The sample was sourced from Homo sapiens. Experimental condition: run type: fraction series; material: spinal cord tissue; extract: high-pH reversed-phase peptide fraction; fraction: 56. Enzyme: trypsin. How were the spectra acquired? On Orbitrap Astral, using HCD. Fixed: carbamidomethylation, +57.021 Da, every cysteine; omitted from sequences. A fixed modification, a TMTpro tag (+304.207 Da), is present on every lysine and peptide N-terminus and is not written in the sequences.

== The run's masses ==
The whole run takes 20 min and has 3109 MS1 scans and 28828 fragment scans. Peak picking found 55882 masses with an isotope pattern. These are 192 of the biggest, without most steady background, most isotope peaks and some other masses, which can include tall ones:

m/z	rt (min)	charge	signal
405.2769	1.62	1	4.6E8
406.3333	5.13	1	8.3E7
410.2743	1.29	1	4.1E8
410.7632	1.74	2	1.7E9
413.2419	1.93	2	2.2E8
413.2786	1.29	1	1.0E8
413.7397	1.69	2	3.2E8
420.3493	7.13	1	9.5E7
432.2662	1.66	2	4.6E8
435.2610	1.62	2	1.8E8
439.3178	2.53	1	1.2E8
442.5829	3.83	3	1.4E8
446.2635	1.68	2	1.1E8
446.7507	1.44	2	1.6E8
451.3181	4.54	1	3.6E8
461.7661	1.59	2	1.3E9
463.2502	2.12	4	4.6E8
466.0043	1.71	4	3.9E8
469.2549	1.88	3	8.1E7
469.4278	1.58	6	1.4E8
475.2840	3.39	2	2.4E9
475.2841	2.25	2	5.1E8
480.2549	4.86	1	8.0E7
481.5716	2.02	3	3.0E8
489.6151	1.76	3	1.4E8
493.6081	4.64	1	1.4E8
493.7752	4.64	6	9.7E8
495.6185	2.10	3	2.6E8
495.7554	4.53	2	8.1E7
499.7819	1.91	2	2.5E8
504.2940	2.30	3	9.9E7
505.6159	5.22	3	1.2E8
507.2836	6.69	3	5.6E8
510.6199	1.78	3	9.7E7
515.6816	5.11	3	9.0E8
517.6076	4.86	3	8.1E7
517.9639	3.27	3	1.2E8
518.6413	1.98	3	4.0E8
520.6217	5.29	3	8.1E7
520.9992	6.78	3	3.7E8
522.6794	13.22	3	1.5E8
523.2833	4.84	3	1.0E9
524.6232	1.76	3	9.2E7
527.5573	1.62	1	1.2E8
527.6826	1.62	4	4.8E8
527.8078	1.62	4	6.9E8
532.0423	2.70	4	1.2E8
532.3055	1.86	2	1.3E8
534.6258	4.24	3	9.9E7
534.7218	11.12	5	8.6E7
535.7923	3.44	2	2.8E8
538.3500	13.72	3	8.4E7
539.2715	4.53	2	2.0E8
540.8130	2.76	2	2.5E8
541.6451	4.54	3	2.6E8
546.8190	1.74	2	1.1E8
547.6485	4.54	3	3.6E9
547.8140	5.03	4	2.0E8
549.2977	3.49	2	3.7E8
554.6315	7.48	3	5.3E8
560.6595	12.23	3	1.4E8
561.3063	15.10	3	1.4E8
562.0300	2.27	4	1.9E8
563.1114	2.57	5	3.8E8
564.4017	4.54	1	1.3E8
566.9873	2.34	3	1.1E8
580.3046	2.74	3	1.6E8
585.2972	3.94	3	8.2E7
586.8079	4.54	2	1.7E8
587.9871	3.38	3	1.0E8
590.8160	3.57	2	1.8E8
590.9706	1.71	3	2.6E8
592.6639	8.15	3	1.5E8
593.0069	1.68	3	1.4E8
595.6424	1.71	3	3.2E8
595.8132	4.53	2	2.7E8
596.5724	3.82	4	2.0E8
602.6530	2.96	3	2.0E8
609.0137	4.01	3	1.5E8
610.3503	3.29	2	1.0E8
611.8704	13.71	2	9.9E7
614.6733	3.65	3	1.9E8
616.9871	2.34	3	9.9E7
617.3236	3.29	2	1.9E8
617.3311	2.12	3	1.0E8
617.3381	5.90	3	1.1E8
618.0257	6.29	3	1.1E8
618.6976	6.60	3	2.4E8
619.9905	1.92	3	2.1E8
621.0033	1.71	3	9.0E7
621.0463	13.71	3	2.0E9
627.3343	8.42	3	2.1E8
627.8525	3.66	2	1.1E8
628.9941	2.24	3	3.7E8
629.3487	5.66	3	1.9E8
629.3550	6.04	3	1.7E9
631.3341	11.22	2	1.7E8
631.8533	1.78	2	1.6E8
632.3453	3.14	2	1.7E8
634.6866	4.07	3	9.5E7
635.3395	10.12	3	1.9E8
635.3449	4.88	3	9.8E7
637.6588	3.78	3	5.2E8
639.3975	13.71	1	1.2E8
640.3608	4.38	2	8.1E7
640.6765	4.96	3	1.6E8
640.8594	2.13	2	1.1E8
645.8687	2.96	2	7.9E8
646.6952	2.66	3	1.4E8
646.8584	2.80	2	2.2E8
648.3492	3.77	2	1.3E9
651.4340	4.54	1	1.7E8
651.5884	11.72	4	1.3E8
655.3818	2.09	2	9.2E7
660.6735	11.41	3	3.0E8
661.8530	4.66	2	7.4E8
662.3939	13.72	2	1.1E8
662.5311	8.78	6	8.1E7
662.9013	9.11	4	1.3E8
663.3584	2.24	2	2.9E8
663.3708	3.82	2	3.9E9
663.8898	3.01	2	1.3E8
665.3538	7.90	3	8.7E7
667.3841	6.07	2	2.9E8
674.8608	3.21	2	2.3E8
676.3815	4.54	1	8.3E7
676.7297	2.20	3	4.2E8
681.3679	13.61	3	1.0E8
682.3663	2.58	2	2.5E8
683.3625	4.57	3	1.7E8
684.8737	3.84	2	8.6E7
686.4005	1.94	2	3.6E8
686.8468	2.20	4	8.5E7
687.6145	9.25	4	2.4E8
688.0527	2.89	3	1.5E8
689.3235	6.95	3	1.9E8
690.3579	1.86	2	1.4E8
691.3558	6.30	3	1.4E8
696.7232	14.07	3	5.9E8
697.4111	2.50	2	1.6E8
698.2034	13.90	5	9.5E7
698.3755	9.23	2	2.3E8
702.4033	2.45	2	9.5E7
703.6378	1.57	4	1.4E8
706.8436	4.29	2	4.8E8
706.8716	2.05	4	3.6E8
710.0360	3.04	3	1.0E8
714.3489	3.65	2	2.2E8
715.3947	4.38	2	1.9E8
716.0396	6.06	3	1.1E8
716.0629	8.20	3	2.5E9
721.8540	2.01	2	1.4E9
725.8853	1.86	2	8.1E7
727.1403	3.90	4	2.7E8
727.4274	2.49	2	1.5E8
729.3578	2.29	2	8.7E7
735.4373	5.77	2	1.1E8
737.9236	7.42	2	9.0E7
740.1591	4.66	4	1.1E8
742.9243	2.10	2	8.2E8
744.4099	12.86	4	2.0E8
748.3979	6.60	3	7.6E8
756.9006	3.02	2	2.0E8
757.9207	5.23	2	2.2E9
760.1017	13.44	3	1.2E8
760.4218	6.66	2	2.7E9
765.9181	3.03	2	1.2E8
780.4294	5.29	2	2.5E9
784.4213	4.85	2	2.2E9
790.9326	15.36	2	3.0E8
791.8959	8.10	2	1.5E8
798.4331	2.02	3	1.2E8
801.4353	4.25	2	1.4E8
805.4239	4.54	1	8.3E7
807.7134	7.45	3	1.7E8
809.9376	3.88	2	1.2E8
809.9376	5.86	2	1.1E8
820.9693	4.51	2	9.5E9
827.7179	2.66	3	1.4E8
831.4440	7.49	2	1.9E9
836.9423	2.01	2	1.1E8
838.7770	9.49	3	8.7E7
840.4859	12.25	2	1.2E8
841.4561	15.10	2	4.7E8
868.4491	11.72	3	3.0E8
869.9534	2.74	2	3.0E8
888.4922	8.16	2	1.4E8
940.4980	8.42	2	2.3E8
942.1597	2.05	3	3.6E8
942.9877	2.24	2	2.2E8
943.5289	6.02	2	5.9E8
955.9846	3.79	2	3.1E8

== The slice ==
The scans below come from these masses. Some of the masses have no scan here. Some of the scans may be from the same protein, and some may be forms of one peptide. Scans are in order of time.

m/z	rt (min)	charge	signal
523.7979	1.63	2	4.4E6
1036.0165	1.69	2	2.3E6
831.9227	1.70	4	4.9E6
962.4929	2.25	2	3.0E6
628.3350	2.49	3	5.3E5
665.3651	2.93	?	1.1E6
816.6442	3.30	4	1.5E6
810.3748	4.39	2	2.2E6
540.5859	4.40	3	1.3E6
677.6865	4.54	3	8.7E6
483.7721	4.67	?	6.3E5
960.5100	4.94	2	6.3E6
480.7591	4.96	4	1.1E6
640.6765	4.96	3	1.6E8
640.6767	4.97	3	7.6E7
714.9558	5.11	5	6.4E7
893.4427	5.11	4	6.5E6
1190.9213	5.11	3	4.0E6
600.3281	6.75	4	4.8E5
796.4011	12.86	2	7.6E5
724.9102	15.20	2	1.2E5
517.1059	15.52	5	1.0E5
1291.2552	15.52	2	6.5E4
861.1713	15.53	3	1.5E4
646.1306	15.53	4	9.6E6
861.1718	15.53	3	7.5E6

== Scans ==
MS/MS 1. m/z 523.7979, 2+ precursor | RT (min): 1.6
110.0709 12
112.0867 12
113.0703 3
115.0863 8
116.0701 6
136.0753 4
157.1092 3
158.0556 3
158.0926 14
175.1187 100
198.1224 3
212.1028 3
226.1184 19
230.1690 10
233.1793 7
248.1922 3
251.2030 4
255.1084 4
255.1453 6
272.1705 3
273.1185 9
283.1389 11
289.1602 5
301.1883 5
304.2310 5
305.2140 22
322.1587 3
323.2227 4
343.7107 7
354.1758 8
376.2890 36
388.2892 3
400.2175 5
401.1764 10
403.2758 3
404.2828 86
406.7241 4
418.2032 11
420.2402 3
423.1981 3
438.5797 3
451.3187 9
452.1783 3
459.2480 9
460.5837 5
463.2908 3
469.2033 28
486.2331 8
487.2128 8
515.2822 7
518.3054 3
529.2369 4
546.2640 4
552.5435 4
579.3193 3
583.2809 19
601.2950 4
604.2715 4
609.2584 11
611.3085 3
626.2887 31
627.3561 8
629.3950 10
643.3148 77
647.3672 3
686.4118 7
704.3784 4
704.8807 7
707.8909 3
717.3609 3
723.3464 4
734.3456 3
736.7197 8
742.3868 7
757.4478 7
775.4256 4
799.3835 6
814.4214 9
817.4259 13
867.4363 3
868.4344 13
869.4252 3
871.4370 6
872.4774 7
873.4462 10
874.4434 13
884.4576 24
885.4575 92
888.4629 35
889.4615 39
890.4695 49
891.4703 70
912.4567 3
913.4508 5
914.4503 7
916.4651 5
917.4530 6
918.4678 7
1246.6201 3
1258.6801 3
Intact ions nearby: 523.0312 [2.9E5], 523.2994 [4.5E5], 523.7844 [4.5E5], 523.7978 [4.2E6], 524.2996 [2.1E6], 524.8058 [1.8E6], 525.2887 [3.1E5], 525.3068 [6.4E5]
Peaks accounted for: 175.12 = y_1 +R, 418.20 = y_4 +GAD, 546.26 = y_5 +Q, 643.31 = y_6 +P, 322.16 = y_6^2+, 404.28 = b_1 +V, 629.40 = b_3 +PQ, 686.41 = b_4 +G, 757.45 = b_5 +A, 872.48 = b_6 +D, 157.11 = y_1-H2O, 158.09 = y_1-NH3, 273.12 = y_2-NH3, 401.18 = y_4-NH3, 529.24 = y_5-NH3, 626.29 = y_6-NH3, 376.29 = a_1, 515.28 = precursor-NH3^2+, 283.14 = PQG internal, 354.18 = PQGA internal, 469.20 = PQGAD internal, 112.09 = immonium R-NH3, 305.21 = intact tag
Top hit: VPQGADR 99%
Protein: Putative hydroxypyruvate isomerase (HYI, Q5T013)

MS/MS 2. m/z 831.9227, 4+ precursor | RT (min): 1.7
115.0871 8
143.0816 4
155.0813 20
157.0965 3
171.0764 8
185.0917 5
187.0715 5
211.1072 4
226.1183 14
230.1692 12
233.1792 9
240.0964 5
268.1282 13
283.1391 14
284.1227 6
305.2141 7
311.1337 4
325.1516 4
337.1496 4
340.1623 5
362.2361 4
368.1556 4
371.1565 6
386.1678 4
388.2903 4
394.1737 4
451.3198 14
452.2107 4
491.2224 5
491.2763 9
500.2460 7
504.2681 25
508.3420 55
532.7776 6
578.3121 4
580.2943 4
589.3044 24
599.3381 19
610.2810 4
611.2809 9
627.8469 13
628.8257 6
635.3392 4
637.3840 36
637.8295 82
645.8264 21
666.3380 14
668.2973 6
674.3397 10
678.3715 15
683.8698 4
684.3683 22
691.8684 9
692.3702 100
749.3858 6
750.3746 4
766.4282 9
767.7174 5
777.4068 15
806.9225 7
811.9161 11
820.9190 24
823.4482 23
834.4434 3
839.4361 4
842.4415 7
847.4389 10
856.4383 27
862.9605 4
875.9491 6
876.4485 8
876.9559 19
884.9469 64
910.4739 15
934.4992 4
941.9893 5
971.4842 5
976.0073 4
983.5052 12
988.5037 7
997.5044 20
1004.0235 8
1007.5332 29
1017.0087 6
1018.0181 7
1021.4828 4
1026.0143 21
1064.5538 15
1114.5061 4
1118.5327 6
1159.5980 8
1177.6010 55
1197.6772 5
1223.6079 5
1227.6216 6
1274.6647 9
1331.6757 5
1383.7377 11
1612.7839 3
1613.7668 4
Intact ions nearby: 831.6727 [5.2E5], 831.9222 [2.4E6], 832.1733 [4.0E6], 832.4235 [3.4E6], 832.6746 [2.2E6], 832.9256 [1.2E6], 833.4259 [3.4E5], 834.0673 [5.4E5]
Peaks accounted for: no assignments
Top hit: not identified

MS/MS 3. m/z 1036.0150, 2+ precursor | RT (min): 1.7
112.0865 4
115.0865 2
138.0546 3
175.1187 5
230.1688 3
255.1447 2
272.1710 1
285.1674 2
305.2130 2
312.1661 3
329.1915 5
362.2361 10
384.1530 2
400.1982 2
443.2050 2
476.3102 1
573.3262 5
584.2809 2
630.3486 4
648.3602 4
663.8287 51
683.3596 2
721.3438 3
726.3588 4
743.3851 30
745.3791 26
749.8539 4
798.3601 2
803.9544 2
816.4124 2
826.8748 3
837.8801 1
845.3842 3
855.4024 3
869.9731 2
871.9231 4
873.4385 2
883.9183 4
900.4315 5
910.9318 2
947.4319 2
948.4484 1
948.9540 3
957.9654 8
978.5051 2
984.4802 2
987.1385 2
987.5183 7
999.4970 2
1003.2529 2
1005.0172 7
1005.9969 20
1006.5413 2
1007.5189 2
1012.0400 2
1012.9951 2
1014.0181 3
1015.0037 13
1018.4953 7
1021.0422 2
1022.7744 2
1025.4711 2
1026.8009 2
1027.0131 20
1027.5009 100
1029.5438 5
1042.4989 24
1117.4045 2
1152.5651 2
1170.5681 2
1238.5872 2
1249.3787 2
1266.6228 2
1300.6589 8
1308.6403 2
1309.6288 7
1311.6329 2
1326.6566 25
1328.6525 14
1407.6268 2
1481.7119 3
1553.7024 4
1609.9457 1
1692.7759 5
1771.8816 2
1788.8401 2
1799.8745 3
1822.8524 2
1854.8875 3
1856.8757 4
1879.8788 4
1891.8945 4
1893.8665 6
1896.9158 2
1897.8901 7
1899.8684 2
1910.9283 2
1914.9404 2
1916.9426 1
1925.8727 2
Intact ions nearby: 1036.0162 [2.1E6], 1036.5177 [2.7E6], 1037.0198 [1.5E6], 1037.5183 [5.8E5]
Peaks accounted for: 175.12 = y_1 +R, 272.17 = y_2 +P, 329.19 = y_3 +G, 743.39 = y_7, 1042.50 = y_10 +P[Oxidation]GE, 1326.66 = y_13 +AGR, 663.83 = y_13^2+, 855.40 = y_17^2+, 362.24 = b_1 +G, 573.33 = b_3 +PN, 630.35 = b_4 +G, 745.38 = b_5 +D, 816.41 = b_6 +A, 873.44 = b_7 +G, 1029.54 = b_8 +R, 1328.65 = b_11 +P[Oxidation]GE, 721.34 = b_12^2+ +P[Oxidation], 749.85 = b_13^2+ +G, 871.92 = b_15^2+ +LM, 1799.87 = b_16 +G, 900.43 = b_16^2+, 1896.92 = b_17 +P, 948.95 = b_17^2+, 255.14 = y_2-NH3, 312.17 = y_3-NH3, 443.21 = y_4-NH3, 726.36 = y_7-NH3, 1025.47 = y_10-NH3, 1238.59 = y_12-NH3, 1308.64 = y_13-H2O, 1309.63 = y_13-NH3, 798.36 = y_16-NH3^2+, 1692.78 = y_17-NH3, 1311.63 = b_11-NH3, 1481.71 = b_13-NH3, 1879.88 = b_17-NH3, 1300.66 = a_11, 1027.01 = precursor-H2O^2+, 1027.50 = precursor-NH3^2+, 285.17 = AGR internal, 384.15 = PNGD internal, 112.09 = immonium R-NH3, 305.21 = intact tag
Top hit: GPNGDAGRP[Oxidation]GEP[Oxidation]GLMGPR 60%; or GPNGDAGRP[Oxidation]GEPGLM[Oxidation]GPR 15%; or something unlisted 25%
The peaks do not settle the modification site.
Protein: Collagen alpha-2(I) chain (COL1A2, P08123), if the peptide is right

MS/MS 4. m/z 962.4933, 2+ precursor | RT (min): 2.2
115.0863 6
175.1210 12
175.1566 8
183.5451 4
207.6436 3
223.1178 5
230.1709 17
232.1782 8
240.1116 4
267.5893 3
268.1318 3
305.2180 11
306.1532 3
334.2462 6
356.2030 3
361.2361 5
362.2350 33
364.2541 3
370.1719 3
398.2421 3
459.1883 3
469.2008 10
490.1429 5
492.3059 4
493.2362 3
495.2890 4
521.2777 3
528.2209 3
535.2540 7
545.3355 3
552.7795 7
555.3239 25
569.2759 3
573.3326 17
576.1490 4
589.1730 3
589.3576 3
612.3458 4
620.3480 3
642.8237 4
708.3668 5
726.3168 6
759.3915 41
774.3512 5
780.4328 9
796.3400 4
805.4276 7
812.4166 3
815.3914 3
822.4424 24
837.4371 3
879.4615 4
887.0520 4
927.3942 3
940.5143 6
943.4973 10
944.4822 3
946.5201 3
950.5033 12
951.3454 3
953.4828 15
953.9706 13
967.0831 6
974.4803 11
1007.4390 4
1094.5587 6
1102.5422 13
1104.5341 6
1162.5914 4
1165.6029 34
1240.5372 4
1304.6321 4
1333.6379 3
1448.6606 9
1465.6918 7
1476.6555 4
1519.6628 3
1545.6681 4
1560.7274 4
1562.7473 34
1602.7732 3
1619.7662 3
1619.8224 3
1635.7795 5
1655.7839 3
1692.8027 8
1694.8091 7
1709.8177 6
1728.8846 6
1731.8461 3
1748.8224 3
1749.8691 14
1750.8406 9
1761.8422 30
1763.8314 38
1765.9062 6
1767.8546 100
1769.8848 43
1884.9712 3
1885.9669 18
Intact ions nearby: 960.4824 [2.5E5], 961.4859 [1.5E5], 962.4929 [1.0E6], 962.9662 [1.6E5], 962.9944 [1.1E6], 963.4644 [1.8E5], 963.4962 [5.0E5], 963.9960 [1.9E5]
Peaks accounted for: 175.12 = y_1 +R, 555.32 = y_5, 612.35 = y_6 +G, 822.44 = y_8 +PP[Oxidation], 879.46 = y_9 +G, 950.50 = y_10 +A, 1094.56 = y_12 +GS, 1165.60 = y_13 +A, 1465.69 = y_16 +NGE, 1562.75 = y_17 +P, 362.24 = b_1 +G, 573.33 = b_3 +PN, 759.39 = b_5 +GE, 974.48 = b_8 +AGS, 1102.54 = b_10 +AG, 1749.87 = b_17, 708.37 = y_7-NH3, 805.43 = y_8-NH3, 1333.64 = y_15-H2O, 1448.66 = y_16-NH3, 812.42 = b_6-H2O, 1619.77 = b_16-NH3, 1731.85 = b_17-H2O, 334.25 = a_1, 545.34 = a_3, 953.48 = precursor-H2O^2+, 953.97 = precursor-NH3^2+, 469.20 = PNGEA internal, 535.25 = PP[Oxidation]GPP[Oxidation]G internal
Top hit: GPNGEAGSAGPP[Oxidation]GPP[Oxidation]GLR 70%; or something unlisted 30%
Protein: Collagen alpha-2(I) chain (COL1A2, P08123), if the peptide is right

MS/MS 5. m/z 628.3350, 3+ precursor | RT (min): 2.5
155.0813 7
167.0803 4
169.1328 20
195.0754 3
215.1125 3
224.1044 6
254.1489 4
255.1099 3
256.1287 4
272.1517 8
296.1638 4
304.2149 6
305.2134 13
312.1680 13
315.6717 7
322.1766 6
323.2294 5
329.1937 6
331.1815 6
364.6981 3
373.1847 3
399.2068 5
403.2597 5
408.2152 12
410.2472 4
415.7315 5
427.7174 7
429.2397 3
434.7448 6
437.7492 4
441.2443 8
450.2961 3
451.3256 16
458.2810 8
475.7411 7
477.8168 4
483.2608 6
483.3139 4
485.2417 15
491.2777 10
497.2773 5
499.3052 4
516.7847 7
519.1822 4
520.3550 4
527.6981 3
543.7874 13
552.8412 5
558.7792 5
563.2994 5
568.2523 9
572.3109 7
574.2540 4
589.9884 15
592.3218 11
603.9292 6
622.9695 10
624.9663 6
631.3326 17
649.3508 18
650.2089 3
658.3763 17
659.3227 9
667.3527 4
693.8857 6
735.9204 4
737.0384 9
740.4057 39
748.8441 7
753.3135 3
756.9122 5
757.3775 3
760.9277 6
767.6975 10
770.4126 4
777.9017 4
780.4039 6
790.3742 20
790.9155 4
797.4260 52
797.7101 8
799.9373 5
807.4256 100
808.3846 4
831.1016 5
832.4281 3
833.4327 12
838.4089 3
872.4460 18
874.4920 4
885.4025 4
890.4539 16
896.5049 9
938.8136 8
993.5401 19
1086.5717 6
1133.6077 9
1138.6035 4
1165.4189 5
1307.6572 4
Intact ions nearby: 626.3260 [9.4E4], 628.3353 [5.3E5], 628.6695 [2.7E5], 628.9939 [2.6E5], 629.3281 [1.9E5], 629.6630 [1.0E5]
Peaks accounted for: no assignments
Top hit: unknown

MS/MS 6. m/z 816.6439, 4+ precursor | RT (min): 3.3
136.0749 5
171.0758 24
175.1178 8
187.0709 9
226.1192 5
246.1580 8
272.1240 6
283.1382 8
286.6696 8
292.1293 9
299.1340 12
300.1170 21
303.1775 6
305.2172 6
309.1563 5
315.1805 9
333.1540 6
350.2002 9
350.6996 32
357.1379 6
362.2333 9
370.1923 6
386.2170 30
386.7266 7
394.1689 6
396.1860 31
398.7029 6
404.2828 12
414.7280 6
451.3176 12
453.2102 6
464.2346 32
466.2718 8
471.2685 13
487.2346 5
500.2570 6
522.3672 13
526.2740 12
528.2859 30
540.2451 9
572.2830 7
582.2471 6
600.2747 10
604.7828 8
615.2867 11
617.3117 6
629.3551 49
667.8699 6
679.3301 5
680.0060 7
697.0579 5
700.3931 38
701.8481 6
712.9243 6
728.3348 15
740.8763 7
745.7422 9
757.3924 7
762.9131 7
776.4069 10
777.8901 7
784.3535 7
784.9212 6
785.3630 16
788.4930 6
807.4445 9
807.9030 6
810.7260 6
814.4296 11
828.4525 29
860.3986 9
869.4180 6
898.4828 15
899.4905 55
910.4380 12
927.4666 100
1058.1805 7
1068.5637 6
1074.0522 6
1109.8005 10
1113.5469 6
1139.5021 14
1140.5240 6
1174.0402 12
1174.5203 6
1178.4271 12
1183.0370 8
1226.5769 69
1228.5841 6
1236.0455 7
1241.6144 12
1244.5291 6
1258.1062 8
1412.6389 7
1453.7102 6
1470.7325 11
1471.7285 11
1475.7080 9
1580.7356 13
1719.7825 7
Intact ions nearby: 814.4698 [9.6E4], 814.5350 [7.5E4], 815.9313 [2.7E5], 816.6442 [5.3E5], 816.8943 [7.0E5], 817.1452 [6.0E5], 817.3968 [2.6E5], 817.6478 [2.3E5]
Peaks accounted for: 175.12 = y_1 +R, 246.16 = y_2 +A, 303.18 = y_3 +G, 471.27 = y_5 +PA, 528.29 = y_6 +G, 757.39 = y_8 +QT, 814.43 = y_9 +G, 927.47 = y_10 +P[Oxidation], 464.23 = y_10^2+, 1113.55 = y_12 +GE, 1226.58 = y_13 +P[Oxidation], 1412.64 = y_15 +GE, 1580.74 = y_17 +PA, 1183.04 = y_25^2+, 362.23 = b_1 +G, 629.36 = b_4 +PP[Oxidation]G, 700.39 = b_5 +A, 828.45 = b_7 +AG, 899.49 = b_8 +A, 370.19 = y_8-H2O^2+, 398.70 = y_9-H2O^2+, 910.44 = y_10-NH3, 604.78 = y_13-H2O^2+, 1174.04 = y_25-H2O^2+, 1174.52 = y_25-NH3^2+, 171.08 = P[Oxidation]G internal, 187.07 = GE internal, 226.12 = PQ internal, 283.14 = GPQ internal, 299.13 = P[Oxidation]GQ internal, 300.12 = GEP[Oxidation] internal, 333.15 = QGF internal, 357.14 = GEP[Oxidation]G internal, 396.19 = P[Oxidation]GPQ internal, 453.21 = P[Oxidation]GPQG internal, 600.27 = P[Oxidation]GPQGF internal, 615.29 = PQGFQG internal
Top hit: GPP[Oxidation]GAAGAP[Oxidation]GPQGFQGPAGEP[Oxidation]GEP[Oxidation]GQTGPAGAR 65%; or something unlisted 35%
Protein: Collagen alpha-2(I) chain (COL1A2, P08123), if the peptide is right

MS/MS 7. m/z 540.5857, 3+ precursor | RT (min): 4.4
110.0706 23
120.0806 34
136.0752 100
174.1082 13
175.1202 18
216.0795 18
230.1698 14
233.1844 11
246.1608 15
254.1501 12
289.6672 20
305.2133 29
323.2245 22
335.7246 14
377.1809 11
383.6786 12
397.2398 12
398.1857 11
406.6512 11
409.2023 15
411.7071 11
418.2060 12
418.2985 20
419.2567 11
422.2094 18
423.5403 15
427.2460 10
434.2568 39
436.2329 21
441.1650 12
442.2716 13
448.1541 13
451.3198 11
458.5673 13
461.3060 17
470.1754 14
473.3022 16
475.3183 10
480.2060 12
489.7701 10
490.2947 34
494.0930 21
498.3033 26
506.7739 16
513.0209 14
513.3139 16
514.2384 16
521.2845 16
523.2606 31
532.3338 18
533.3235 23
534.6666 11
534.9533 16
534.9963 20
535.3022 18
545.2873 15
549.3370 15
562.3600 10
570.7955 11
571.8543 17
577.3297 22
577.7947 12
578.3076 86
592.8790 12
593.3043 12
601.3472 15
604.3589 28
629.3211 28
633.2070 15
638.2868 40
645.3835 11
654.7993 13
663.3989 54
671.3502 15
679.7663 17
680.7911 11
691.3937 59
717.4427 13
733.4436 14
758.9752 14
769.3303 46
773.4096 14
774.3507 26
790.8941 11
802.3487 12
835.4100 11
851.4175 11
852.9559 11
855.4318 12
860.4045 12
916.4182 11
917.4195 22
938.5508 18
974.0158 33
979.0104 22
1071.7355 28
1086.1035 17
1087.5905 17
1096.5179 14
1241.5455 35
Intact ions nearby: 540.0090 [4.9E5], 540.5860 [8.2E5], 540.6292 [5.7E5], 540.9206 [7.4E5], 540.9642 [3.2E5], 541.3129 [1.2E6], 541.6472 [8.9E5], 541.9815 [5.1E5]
Peaks accounted for: 175.12 = y_1 +R, 436.23 = y_4 +GGF, 523.26 = y_5 +S, 638.29 = y_6 +D, 769.33 = y_7 +M, 434.26 = b_1 +E, 521.28 = b_2 +S, 578.31 = b_3 +G, 691.39 = b_4 +I, 851.42 = b_5 +C, 1241.55 = b_9, 663.40 = a_4, 120.08 = immonium F, 305.21 = intact tag
Top hit: ESGICMDSGGFR 99%
Protein: Secernin-2 (SCRN2, Q96FV2)

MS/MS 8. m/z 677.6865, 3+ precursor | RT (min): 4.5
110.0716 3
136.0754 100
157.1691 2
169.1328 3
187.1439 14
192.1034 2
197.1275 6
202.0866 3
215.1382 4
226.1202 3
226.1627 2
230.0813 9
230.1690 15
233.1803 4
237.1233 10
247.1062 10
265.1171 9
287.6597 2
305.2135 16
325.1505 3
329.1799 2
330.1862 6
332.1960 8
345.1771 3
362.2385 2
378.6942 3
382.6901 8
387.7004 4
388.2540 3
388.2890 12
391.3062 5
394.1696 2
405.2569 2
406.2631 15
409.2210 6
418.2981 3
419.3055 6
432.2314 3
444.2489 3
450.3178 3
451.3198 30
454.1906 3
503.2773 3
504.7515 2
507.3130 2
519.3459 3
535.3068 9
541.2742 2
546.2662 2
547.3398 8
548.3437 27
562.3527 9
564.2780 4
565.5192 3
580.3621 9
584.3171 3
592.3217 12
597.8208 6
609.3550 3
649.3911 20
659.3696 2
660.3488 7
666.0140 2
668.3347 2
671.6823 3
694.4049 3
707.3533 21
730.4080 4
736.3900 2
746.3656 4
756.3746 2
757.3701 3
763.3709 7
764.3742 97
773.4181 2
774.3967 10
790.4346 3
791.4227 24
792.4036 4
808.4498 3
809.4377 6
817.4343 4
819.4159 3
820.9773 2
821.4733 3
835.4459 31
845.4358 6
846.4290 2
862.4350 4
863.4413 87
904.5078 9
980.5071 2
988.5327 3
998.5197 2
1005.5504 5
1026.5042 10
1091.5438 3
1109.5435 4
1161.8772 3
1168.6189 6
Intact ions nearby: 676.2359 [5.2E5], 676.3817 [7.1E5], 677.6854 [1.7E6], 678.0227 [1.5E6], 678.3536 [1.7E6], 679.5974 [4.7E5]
Peaks accounted for: 451.32 = y_1 +K, 226.16 = y_1^2+, 580.36 = y_2 +E, 791.42 = y_4 +NN[Ammonia-loss], 904.51 = y_5 +L, 1005.55 = y_6 +T, 503.28 = y_6^2+, 1168.62 = y_7 +Y, 406.26 = b_1 +T, 535.31 = b_2 +E, 592.32 = b_3 +G, 707.35 = b_4 +D, 764.37 = b_5 +G, 863.44 = b_6 +V, 1026.50 = b_7 +Y, 562.35 = y_2-H2O, 659.37 = y_3-H2O, 660.35 = y_3-NH3, 330.19 = y_3-H2O^2+, 773.42 = y_4-H2O, 774.40 = y_4-NH3, 387.70 = y_4-NH3^2+, 444.25 = y_5-NH3^2+, 988.53 = y_6-NH3, 746.37 = b_5-H2O, 845.44 = b_6-H2O, 1109.54 = b_8-H2O, 507.31 = a_2, 835.45 = a_6, 671.68 = precursor-H2O^3+, 187.14 = TL-CO internal, 197.13 = TL-H2O internal, 215.14 = TL internal, 237.12 = YT-CO internal, 247.11 = YT-H2O internal, 265.12 = YT internal, 325.15 = LNN[Ammonia-loss] internal, 329.18 = TLN internal, 454.19 = LNN[Ammonia-loss]E internal, 136.08 = immonium Y, 305.21 = intact tag
Top hit: TEGDGVYTLNN[Ammonia-loss]EK 50%; or TEGDGVYTLN[Ammonia-loss]NEK 25%; or something unlisted 25%
The peaks do not settle the modification site.
Protein: Haptoglobin (HP, P00738), if the peptide is right

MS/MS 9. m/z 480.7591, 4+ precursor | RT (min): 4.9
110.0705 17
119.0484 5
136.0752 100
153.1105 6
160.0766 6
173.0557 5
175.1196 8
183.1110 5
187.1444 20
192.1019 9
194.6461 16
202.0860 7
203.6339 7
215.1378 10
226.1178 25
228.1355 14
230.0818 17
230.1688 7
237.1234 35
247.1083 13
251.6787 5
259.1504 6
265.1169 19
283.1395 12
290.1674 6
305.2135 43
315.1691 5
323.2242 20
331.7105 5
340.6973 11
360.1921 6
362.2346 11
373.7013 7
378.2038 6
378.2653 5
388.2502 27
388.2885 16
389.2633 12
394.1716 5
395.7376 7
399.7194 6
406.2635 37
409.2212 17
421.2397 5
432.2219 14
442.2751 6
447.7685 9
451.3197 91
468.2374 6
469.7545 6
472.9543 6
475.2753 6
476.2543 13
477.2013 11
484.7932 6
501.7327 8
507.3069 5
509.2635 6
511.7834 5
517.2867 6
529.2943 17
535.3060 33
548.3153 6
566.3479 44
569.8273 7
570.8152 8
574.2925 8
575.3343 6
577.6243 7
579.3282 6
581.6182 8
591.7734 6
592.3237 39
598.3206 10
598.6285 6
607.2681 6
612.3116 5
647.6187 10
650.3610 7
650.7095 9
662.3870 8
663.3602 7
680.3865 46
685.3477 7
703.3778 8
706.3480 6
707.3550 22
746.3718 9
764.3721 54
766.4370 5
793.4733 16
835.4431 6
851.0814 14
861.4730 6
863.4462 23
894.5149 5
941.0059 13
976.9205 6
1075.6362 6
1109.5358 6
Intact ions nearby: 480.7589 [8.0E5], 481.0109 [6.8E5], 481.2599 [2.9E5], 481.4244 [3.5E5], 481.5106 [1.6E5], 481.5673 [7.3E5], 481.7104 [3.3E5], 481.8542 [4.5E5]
Peaks accounted for: 451.32 = y_1 +K, 566.35 = y_2 +D, 680.39 = y_3 +N, 340.70 = y_3^2+, 793.47 = y_4 +L, 894.51 = y_5 +T, 447.77 = y_5^2+, 529.29 = y_6^2+ +Y, 406.26 = b_1 +T, 535.31 = b_2 +E, 592.32 = b_3 +G, 707.36 = b_4 +D, 764.37 = b_5 +G, 863.45 = b_6 +V, 662.39 = y_3-H2O, 663.36 = y_3-NH3, 569.83 = y_7-H2O^2+, 517.29 = b_2-H2O, 746.37 = b_5-H2O, 1109.54 = b_8-H2O, 378.27 = a_1, 507.31 = a_2, 835.44 = a_6, 476.25 = precursor-H2O^4+, 173.06 = GD internal, 187.14 = TL-CO internal, 215.14 = TL internal, 228.14 = LN internal, 237.12 = YT-CO internal, 247.11 = YT-H2O internal, 265.12 = YT internal, 360.19 = YTL-H2O internal, 378.20 = YTL internal, 136.08 = immonium Y, 305.21 = intact tag
Top hit: TEGDGVYTLNDK 99%
Protein: Haptoglobin (HP, P00738) (or a close relative)

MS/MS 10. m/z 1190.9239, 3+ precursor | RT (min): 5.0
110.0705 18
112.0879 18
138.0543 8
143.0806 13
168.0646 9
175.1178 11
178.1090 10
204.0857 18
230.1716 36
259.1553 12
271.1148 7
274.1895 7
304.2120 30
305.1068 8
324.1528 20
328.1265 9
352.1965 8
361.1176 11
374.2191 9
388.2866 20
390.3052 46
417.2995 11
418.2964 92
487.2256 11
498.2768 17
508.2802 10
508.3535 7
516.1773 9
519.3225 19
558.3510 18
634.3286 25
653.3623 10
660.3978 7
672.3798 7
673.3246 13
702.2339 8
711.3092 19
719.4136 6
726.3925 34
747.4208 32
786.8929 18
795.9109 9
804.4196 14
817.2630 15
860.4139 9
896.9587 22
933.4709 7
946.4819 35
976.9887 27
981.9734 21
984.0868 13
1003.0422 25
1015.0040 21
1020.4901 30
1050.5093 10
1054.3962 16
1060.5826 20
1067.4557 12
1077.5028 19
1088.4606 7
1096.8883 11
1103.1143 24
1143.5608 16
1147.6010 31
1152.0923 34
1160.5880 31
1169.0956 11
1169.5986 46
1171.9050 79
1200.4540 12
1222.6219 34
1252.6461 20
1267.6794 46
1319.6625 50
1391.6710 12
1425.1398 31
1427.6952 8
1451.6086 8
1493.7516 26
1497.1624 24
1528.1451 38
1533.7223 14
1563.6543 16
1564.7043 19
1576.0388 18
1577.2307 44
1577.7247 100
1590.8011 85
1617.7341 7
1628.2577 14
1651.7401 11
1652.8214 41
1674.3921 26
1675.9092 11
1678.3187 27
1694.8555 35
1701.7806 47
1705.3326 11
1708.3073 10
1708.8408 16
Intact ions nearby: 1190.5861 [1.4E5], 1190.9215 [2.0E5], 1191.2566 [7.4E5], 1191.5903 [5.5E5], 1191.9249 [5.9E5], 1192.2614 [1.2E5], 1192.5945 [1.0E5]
Peaks accounted for: 175.12 = y_1 +R, 274.19 = y_2 +V, 498.28 = y_4 +HS, 726.39 = y_6 +VE, 946.48 = y_8 +GY, 1267.68 = y_11 +IAH, 634.33 = y_11^2+, 1493.75 = y_13 +PE, 1590.80 = y_14 +P, 795.91 = y_14^2+, 1060.58 = y_16^2+ +PK, 1169.10 = y_18^2+ +GC, 1319.66 = y_21^2+ +ADD, 1577.23 = y_25^2+, 418.30 = b_1 +L, 804.42 = b_4 +PEC, 933.47 = b_5 +E, 1451.61 = b_10, 786.89 = y_14-H2O^2+, 1003.04 = y_15-H2O^2+, 1160.59 = y_18-NH3^2+, 981.97 = b_12-H2O^2+, 1143.56 = b_15-H2O^2+, 390.31 = a_1, 324.15 = PPE internal, 361.12 = CEA internal, 508.28 = PPEIA internal, 516.18 = PECE internal, 110.07 = immonium H, 112.09 = immonium R-NH3, 1577.72 = y_25^2+ 13C
Top hit: LPECEADDGCPKPPEIAHGYVEHSVR 99%
Protein: Haptoglobin (HP, P00738)

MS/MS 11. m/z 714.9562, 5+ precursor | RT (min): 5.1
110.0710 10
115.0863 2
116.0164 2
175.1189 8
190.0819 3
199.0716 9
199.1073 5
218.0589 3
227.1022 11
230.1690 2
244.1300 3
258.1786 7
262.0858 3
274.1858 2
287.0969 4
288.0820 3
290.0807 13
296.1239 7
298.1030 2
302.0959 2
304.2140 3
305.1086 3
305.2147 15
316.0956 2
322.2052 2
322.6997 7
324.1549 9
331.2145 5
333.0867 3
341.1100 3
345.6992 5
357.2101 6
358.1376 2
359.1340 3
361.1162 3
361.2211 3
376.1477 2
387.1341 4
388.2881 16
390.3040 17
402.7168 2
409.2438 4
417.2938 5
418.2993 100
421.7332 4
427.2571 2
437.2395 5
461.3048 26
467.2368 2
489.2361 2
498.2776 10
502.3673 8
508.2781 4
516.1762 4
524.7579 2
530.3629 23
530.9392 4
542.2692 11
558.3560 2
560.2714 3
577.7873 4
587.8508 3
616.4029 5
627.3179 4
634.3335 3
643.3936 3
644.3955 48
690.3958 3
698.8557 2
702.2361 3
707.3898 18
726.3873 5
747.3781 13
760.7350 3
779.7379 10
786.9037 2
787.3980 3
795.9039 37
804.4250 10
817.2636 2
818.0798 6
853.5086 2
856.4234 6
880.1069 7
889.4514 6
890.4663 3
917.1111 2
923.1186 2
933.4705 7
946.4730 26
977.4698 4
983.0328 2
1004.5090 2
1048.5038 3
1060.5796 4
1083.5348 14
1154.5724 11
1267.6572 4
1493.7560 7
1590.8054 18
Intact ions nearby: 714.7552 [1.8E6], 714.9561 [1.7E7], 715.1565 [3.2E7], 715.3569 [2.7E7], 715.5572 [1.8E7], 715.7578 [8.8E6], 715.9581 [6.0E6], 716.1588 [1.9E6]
The same neutral mass as scan 10, in a different charge state and at about the same time. The peaks in common include that scan's y_6, y_8, y_11, y_11^2+, y_13, y_14, y_14^2+ and y_16^2+.
Peaks accounted for: 175.12 = y_1 +R, 274.19 = y_2 +V, 361.22 = y_3 +S, 498.28 = y_4 +H, 627.32 = y_5 +E, 726.39 = y_6 +V, 889.45 = y_7 +Y, 946.47 = y_8 +G, 1083.53 = y_9 +H, 542.27 = y_9^2+, 1154.57 = y_10 +A, 577.79 = y_10^2+, 1267.66 = y_11 +I, 634.33 = y_11^2+, 698.86 = y_12^2+ +E, 1493.76 = y_13 +P, 747.38 = y_13^2+, 1590.81 = y_14 +P, 795.90 = y_14^2+, 530.94 = y_14^3+, 1060.58 = y_16^2+ +PK, 707.39 = y_16^3+, 760.74 = y_17^3+ +C, 779.74 = y_18^3+ +G, 818.08 = y_19^3+ +D, 856.42 = y_20^3+ +D, 880.11 = y_21^3+ +A, 923.12 = y_22^3+ +E, 418.30 = b_1 +L, 644.40 = b_3 +PE, 804.43 = b_4 +C, 933.47 = b_5 +E, 1004.51 = b_6 +A, 786.90 = y_14-H2O^2+, 787.40 = y_14-NH3^2+, 390.30 = a_1, 616.40 = a_3, 199.11 = PE-CO internal, 218.06 = GC internal, 227.10 = PE internal, 262.09 = EC-CO internal, 288.08 = DDG internal, 290.08 = EC internal, 302.10 = ADD internal, 324.15 = PPE internal, 333.09 = DGC internal, 361.12 = CEA internal, 387.13 = PEC internal, 437.24 = PPEI internal, 502.37 = PK-CO internal, 508.28 = PPEIA internal, 516.18 = PECE internal, 530.36 = PK internal, 690.40 = CPK internal, 702.24 = PECEAD internal, 853.51 = PKPPE internal, 110.07 = immonium H, 305.21 = intact tag
Top hit: LPECEADDGCPKPPEIAHGYVEHSVR 99%
Protein: Haptoglobin (HP, P00738)

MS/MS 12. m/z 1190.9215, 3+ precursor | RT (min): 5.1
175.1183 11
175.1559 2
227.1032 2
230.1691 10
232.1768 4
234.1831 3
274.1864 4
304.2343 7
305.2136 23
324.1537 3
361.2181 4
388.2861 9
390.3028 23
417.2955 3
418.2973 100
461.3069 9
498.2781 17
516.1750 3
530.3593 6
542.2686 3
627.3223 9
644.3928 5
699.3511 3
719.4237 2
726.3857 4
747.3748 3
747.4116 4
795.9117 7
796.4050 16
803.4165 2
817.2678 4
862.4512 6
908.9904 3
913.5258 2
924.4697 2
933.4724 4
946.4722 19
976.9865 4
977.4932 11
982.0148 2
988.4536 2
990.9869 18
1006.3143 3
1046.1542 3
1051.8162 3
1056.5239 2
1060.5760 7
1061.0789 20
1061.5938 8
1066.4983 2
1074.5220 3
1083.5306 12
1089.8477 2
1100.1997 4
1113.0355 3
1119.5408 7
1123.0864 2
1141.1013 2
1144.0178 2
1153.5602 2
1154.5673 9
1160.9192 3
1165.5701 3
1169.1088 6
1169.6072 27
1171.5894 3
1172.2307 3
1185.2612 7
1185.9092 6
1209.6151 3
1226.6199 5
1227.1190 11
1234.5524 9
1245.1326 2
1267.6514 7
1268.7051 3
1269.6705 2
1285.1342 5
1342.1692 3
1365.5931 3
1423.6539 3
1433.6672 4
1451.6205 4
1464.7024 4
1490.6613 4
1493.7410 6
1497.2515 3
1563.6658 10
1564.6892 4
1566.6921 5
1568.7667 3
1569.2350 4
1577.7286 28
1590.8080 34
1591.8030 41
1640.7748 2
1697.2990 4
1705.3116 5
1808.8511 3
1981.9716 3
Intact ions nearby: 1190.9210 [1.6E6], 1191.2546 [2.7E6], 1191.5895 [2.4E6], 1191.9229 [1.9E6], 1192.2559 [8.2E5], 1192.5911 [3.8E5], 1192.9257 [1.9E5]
Same neutral mass as scan 11, at another charge and at about the same time. The peaks in common include scan 11's y_9^2+, y_10, y_11, y_13, y_13^2+, y_14, y_14^2+ and y_16^2+.
Peaks accounted for: 175.12 = y_1 +R, 274.19 = y_2 +V, 361.22 = y_3 +S, 498.28 = y_4 +H, 627.32 = y_5 +E, 726.39 = y_6 +V, 946.47 = y_8 +GY, 1083.53 = y_9 +H, 542.27 = y_9^2+, 1154.57 = y_10 +A, 1267.65 = y_11 +I, 1493.74 = y_13 +PE, 747.37 = y_13^2+, 1590.81 = y_14 +P, 795.91 = y_14^2+, 1060.58 = y_16^2+ +PK, 1169.11 = y_18^2+ +GC, 1226.62 = y_19^2+ +D, 418.30 = b_1 +L, 644.39 = b_3 +PE, 933.47 = b_5 +CE, 1119.54 = b_7 +AD, 1234.55 = b_8 +D, 1451.62 = b_10 +GC, 990.99 = b_12^2+ +PK, 1066.50 = y_9-NH3, 1640.77 = b_24-NH3^2+, 390.30 = a_1, 1185.26 = precursor-NH3^3+, 227.10 = PE internal, 324.15 = PPE internal, 516.18 = PECE internal, 530.36 = PK internal, 747.41 = GCPK internal, 305.21 = intact tag, 1227.12 = y_19^2+ 13C, 1591.80 = y_14 13C
Top hit: LPECEADDGCPKPPEIAHGYVEHSVR 99%
Protein: Haptoglobin (HP, P00738)

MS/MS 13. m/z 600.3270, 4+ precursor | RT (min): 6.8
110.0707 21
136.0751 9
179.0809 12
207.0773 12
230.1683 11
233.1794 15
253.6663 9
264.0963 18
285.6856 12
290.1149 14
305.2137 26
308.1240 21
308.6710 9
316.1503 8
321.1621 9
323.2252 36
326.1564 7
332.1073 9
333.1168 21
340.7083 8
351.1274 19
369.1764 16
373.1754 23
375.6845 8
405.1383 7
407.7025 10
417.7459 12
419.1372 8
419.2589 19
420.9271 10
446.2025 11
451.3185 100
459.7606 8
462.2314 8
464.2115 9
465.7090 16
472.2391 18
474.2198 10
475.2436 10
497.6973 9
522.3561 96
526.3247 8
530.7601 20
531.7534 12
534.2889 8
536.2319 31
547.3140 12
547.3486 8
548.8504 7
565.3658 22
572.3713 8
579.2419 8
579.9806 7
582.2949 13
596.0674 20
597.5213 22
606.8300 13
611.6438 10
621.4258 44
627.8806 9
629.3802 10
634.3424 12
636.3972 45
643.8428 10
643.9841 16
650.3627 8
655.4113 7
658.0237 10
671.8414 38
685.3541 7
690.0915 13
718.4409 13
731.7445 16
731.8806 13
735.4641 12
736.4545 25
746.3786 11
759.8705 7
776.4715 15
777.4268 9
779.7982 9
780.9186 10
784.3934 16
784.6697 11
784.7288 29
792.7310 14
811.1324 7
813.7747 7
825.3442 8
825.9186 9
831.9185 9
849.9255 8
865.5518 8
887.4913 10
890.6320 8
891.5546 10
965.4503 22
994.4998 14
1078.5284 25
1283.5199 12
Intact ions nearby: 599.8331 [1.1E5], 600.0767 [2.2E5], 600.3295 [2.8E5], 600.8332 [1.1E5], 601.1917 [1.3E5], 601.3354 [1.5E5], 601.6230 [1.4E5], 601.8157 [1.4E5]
Peaks accounted for: 451.32 = y_1 +K, 565.37 = y_2 +N, 636.40 = y_3 +A, 735.46 = y_4 +V, 419.26 = b_1 +N, 547.31 = b_2 +Q, 634.34 = b_3 +S, 965.45 = b_6 +SED, 1078.53 = b_7 +I, 731.88 = b_10^2+ +LRD, 831.92 = b_12^2+ +AQ[Deamidated], 547.35 = y_2-H2O, 718.44 = y_4-NH3, 459.76 = y_6-NH3^2+, 332.11 = SED internal, 419.14 = SSED internal, 305.21 = intact tag
Top hit: NQSSEDILRDAQ[Deamidated]VANK picked at isotope +1 90%
Protein: Apoptosis-stimulating of p53 protein 2 (TP53BP2, Q13625)

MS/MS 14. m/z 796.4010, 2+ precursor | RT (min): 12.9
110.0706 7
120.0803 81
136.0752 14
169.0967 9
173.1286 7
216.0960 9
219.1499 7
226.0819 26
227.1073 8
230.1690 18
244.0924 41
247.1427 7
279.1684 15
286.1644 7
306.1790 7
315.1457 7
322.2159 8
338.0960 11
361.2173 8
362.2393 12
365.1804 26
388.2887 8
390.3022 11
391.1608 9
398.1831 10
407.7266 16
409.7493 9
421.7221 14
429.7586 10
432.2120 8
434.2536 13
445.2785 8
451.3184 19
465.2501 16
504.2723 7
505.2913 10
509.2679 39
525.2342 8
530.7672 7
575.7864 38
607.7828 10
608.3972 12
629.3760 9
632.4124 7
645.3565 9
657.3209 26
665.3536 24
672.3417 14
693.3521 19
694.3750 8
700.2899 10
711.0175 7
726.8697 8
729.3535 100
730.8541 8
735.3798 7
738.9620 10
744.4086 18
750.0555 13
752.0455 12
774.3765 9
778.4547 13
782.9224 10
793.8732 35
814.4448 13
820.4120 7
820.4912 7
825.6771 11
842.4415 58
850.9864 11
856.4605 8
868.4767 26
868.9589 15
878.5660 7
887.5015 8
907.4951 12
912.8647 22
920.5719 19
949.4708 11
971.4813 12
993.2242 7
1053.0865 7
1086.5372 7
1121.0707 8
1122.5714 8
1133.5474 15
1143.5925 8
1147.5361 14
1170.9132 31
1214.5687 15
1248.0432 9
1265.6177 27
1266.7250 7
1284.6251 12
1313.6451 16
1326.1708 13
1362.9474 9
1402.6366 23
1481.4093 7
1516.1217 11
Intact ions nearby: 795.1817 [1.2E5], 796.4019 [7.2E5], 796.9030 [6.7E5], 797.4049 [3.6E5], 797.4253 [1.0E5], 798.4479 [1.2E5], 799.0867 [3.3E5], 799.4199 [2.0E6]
Peaks accounted for: 279.17 = y_2 +FL, 362.24 = b_1 +G, 509.27 = b_2 +M[Oxidation], 672.34 = b_3 +Y, 729.35 = b_4 +G, 842.44 = b_5 +I, 971.48 = b_6 +E, 1214.57 = b_8 +NE, 1313.65 = b_9 +V, 665.35 = b_4-CH4SO, 814.44 = a_5, 120.08 = immonium F, 136.08 = immonium Y
Top hit: GM[Oxidation]YGIENEVFL 99%
Protein: L-lactate dehydrogenase B chain (LDHB, P07195)

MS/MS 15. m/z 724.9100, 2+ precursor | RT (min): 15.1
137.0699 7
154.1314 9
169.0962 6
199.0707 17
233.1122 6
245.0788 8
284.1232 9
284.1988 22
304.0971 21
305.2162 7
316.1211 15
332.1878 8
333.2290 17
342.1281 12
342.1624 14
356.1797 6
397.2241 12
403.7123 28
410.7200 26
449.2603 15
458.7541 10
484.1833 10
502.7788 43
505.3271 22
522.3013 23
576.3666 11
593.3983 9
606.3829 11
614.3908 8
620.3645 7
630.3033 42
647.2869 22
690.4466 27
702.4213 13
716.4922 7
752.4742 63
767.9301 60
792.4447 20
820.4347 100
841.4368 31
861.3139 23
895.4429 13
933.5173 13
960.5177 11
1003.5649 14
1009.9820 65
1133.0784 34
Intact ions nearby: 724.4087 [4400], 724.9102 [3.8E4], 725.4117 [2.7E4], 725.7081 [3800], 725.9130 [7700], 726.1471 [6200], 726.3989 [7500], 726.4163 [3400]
Peaks accounted for: 233.11 = y_2 +DV, 505.33 = b_2 +SL, 576.37 = b_3 +A, 820.43 = b_5 +DE, 933.52 = b_6 +L, 792.44 = a_5
Top hit: SLADELALVDV 99%
Protein: L-lactate dehydrogenase B chain (LDHB, P07195)

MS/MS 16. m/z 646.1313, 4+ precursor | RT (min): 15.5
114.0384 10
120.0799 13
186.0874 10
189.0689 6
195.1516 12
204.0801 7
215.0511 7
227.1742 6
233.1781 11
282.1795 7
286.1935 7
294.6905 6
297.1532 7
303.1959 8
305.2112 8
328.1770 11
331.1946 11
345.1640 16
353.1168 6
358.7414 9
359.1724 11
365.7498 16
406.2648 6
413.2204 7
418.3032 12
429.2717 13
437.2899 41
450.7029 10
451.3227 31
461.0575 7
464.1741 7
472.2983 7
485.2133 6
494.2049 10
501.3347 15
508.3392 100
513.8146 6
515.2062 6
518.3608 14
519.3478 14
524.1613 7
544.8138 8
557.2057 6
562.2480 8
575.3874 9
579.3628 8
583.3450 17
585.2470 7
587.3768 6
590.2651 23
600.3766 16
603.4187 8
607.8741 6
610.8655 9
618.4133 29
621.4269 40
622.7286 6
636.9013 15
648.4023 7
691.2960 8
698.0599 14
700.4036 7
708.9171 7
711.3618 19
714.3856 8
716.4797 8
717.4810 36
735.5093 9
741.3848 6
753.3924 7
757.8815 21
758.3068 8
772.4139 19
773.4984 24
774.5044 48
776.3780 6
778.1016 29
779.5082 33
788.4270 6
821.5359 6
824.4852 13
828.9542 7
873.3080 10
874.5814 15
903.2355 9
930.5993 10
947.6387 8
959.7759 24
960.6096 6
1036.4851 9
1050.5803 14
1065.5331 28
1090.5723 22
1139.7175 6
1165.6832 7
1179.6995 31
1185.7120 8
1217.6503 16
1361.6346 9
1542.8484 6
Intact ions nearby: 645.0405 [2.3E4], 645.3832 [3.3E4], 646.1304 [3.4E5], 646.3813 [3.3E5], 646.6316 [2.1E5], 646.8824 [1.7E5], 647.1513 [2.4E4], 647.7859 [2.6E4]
Peaks accounted for: 451.32 = y_1 +K, 508.34 = y_2 +G, 621.43 = y_3 +L, 821.54 = y_5 +SI, 1165.68 = y_8 +CAI, 583.35 = y_8^2+, 418.30 = b_1 +I, 519.35 = b_2 +T, 618.41 = b_3 +V, 717.48 = b_4 +V, 774.50 = b_5 +G, 930.60 = b_7 +VG, 603.42 = y_3-H2O, 501.33 = b_2-H2O, 1139.72 = b_9-H2O, 359.17 = VGMA internal
Top hit: ITVVGVGQVGMACAISILGK 99%
Protein: L-lactate dehydrogenase B chain (LDHB, P07195)

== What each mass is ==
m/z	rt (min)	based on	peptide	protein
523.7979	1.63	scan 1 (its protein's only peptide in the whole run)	VPQGADR	HYI (rests on one peptide)
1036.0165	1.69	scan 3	GPNGDAGRP[Oxidation]GEP[Oxidation]GLMGPR (uncertain)	COL1A2, if the peptide is right
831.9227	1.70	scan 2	unassigned	-
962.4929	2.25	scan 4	GPNGEAGSAGPP[Oxidation]GPP[Oxidation]GLR (uncertain)	COL1A2, if the peptide is right
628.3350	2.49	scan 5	unassigned	-
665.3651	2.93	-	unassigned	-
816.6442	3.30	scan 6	GPP[Oxidation]GAAGAP[Oxidation]GPQGFQGPAGEP[Oxidation]GEP[Oxidation]GQTGPAGAR (uncertain)	COL1A2, if the peptide is right
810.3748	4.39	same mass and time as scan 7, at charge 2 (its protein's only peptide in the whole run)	ESGICMDSGGFR	SCRN2 (rests on one peptide)
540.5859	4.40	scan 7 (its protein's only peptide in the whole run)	ESGICMDSGGFR	SCRN2 (rests on one peptide)
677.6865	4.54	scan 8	TEGDGVYTLNN[Ammonia-loss]EK (only a guess)	HP, if the peptide is right
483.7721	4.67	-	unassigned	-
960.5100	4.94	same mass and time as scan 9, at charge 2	TEGDGVYTLNDK	HP (or a close relative)
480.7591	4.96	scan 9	TEGDGVYTLNDK	HP (or a close relative)
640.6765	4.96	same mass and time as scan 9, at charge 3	TEGDGVYTLNDK	HP (or a close relative)
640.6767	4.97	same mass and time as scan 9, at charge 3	TEGDGVYTLNDK	HP (or a close relative)
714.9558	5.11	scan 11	LPECEADDGCPKPPEIAHGYVEHSVR	HP
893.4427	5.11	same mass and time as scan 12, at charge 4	LPECEADDGCPKPPEIAHGYVEHSVR	HP
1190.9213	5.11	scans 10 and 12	LPECEADDGCPKPPEIAHGYVEHSVR	HP
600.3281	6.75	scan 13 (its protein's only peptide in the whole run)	NQSSEDILRDAQ[Deamidated]VANK picked at isotope +1	TP53BP2 (rests on one peptide)
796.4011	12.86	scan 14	GM[Oxidation]YGIENEVFL	LDHB
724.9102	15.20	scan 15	SLADELALVDV	LDHB
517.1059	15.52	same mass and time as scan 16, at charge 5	ITVVGVGQVGMACAISILGK	LDHB
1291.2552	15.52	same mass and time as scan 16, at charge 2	ITVVGVGQVGMACAISILGK	LDHB
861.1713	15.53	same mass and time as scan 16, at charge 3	ITVVGVGQVGMACAISILGK	LDHB
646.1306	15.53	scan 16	ITVVGVGQVGMACAISILGK	LDHB
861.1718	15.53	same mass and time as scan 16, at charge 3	ITVVGVGQVGMACAISILGK	LDHB

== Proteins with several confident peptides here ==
- Scans 9, 10, 11 and 12: 2 peptides of Haptoglobin (HP, P00738). These scans cover residues 60-71 and 83-108 of its 406 residues. 1 of the peptides could also come from a close relative. Scan 8 may belong here too.
- Scans 14, 15 and 16: 3 peptides of L-lactate dehydrogenase B chain (LDHB, P07195). These scans cover residues 24-54 and 280-290 of its 334 residues.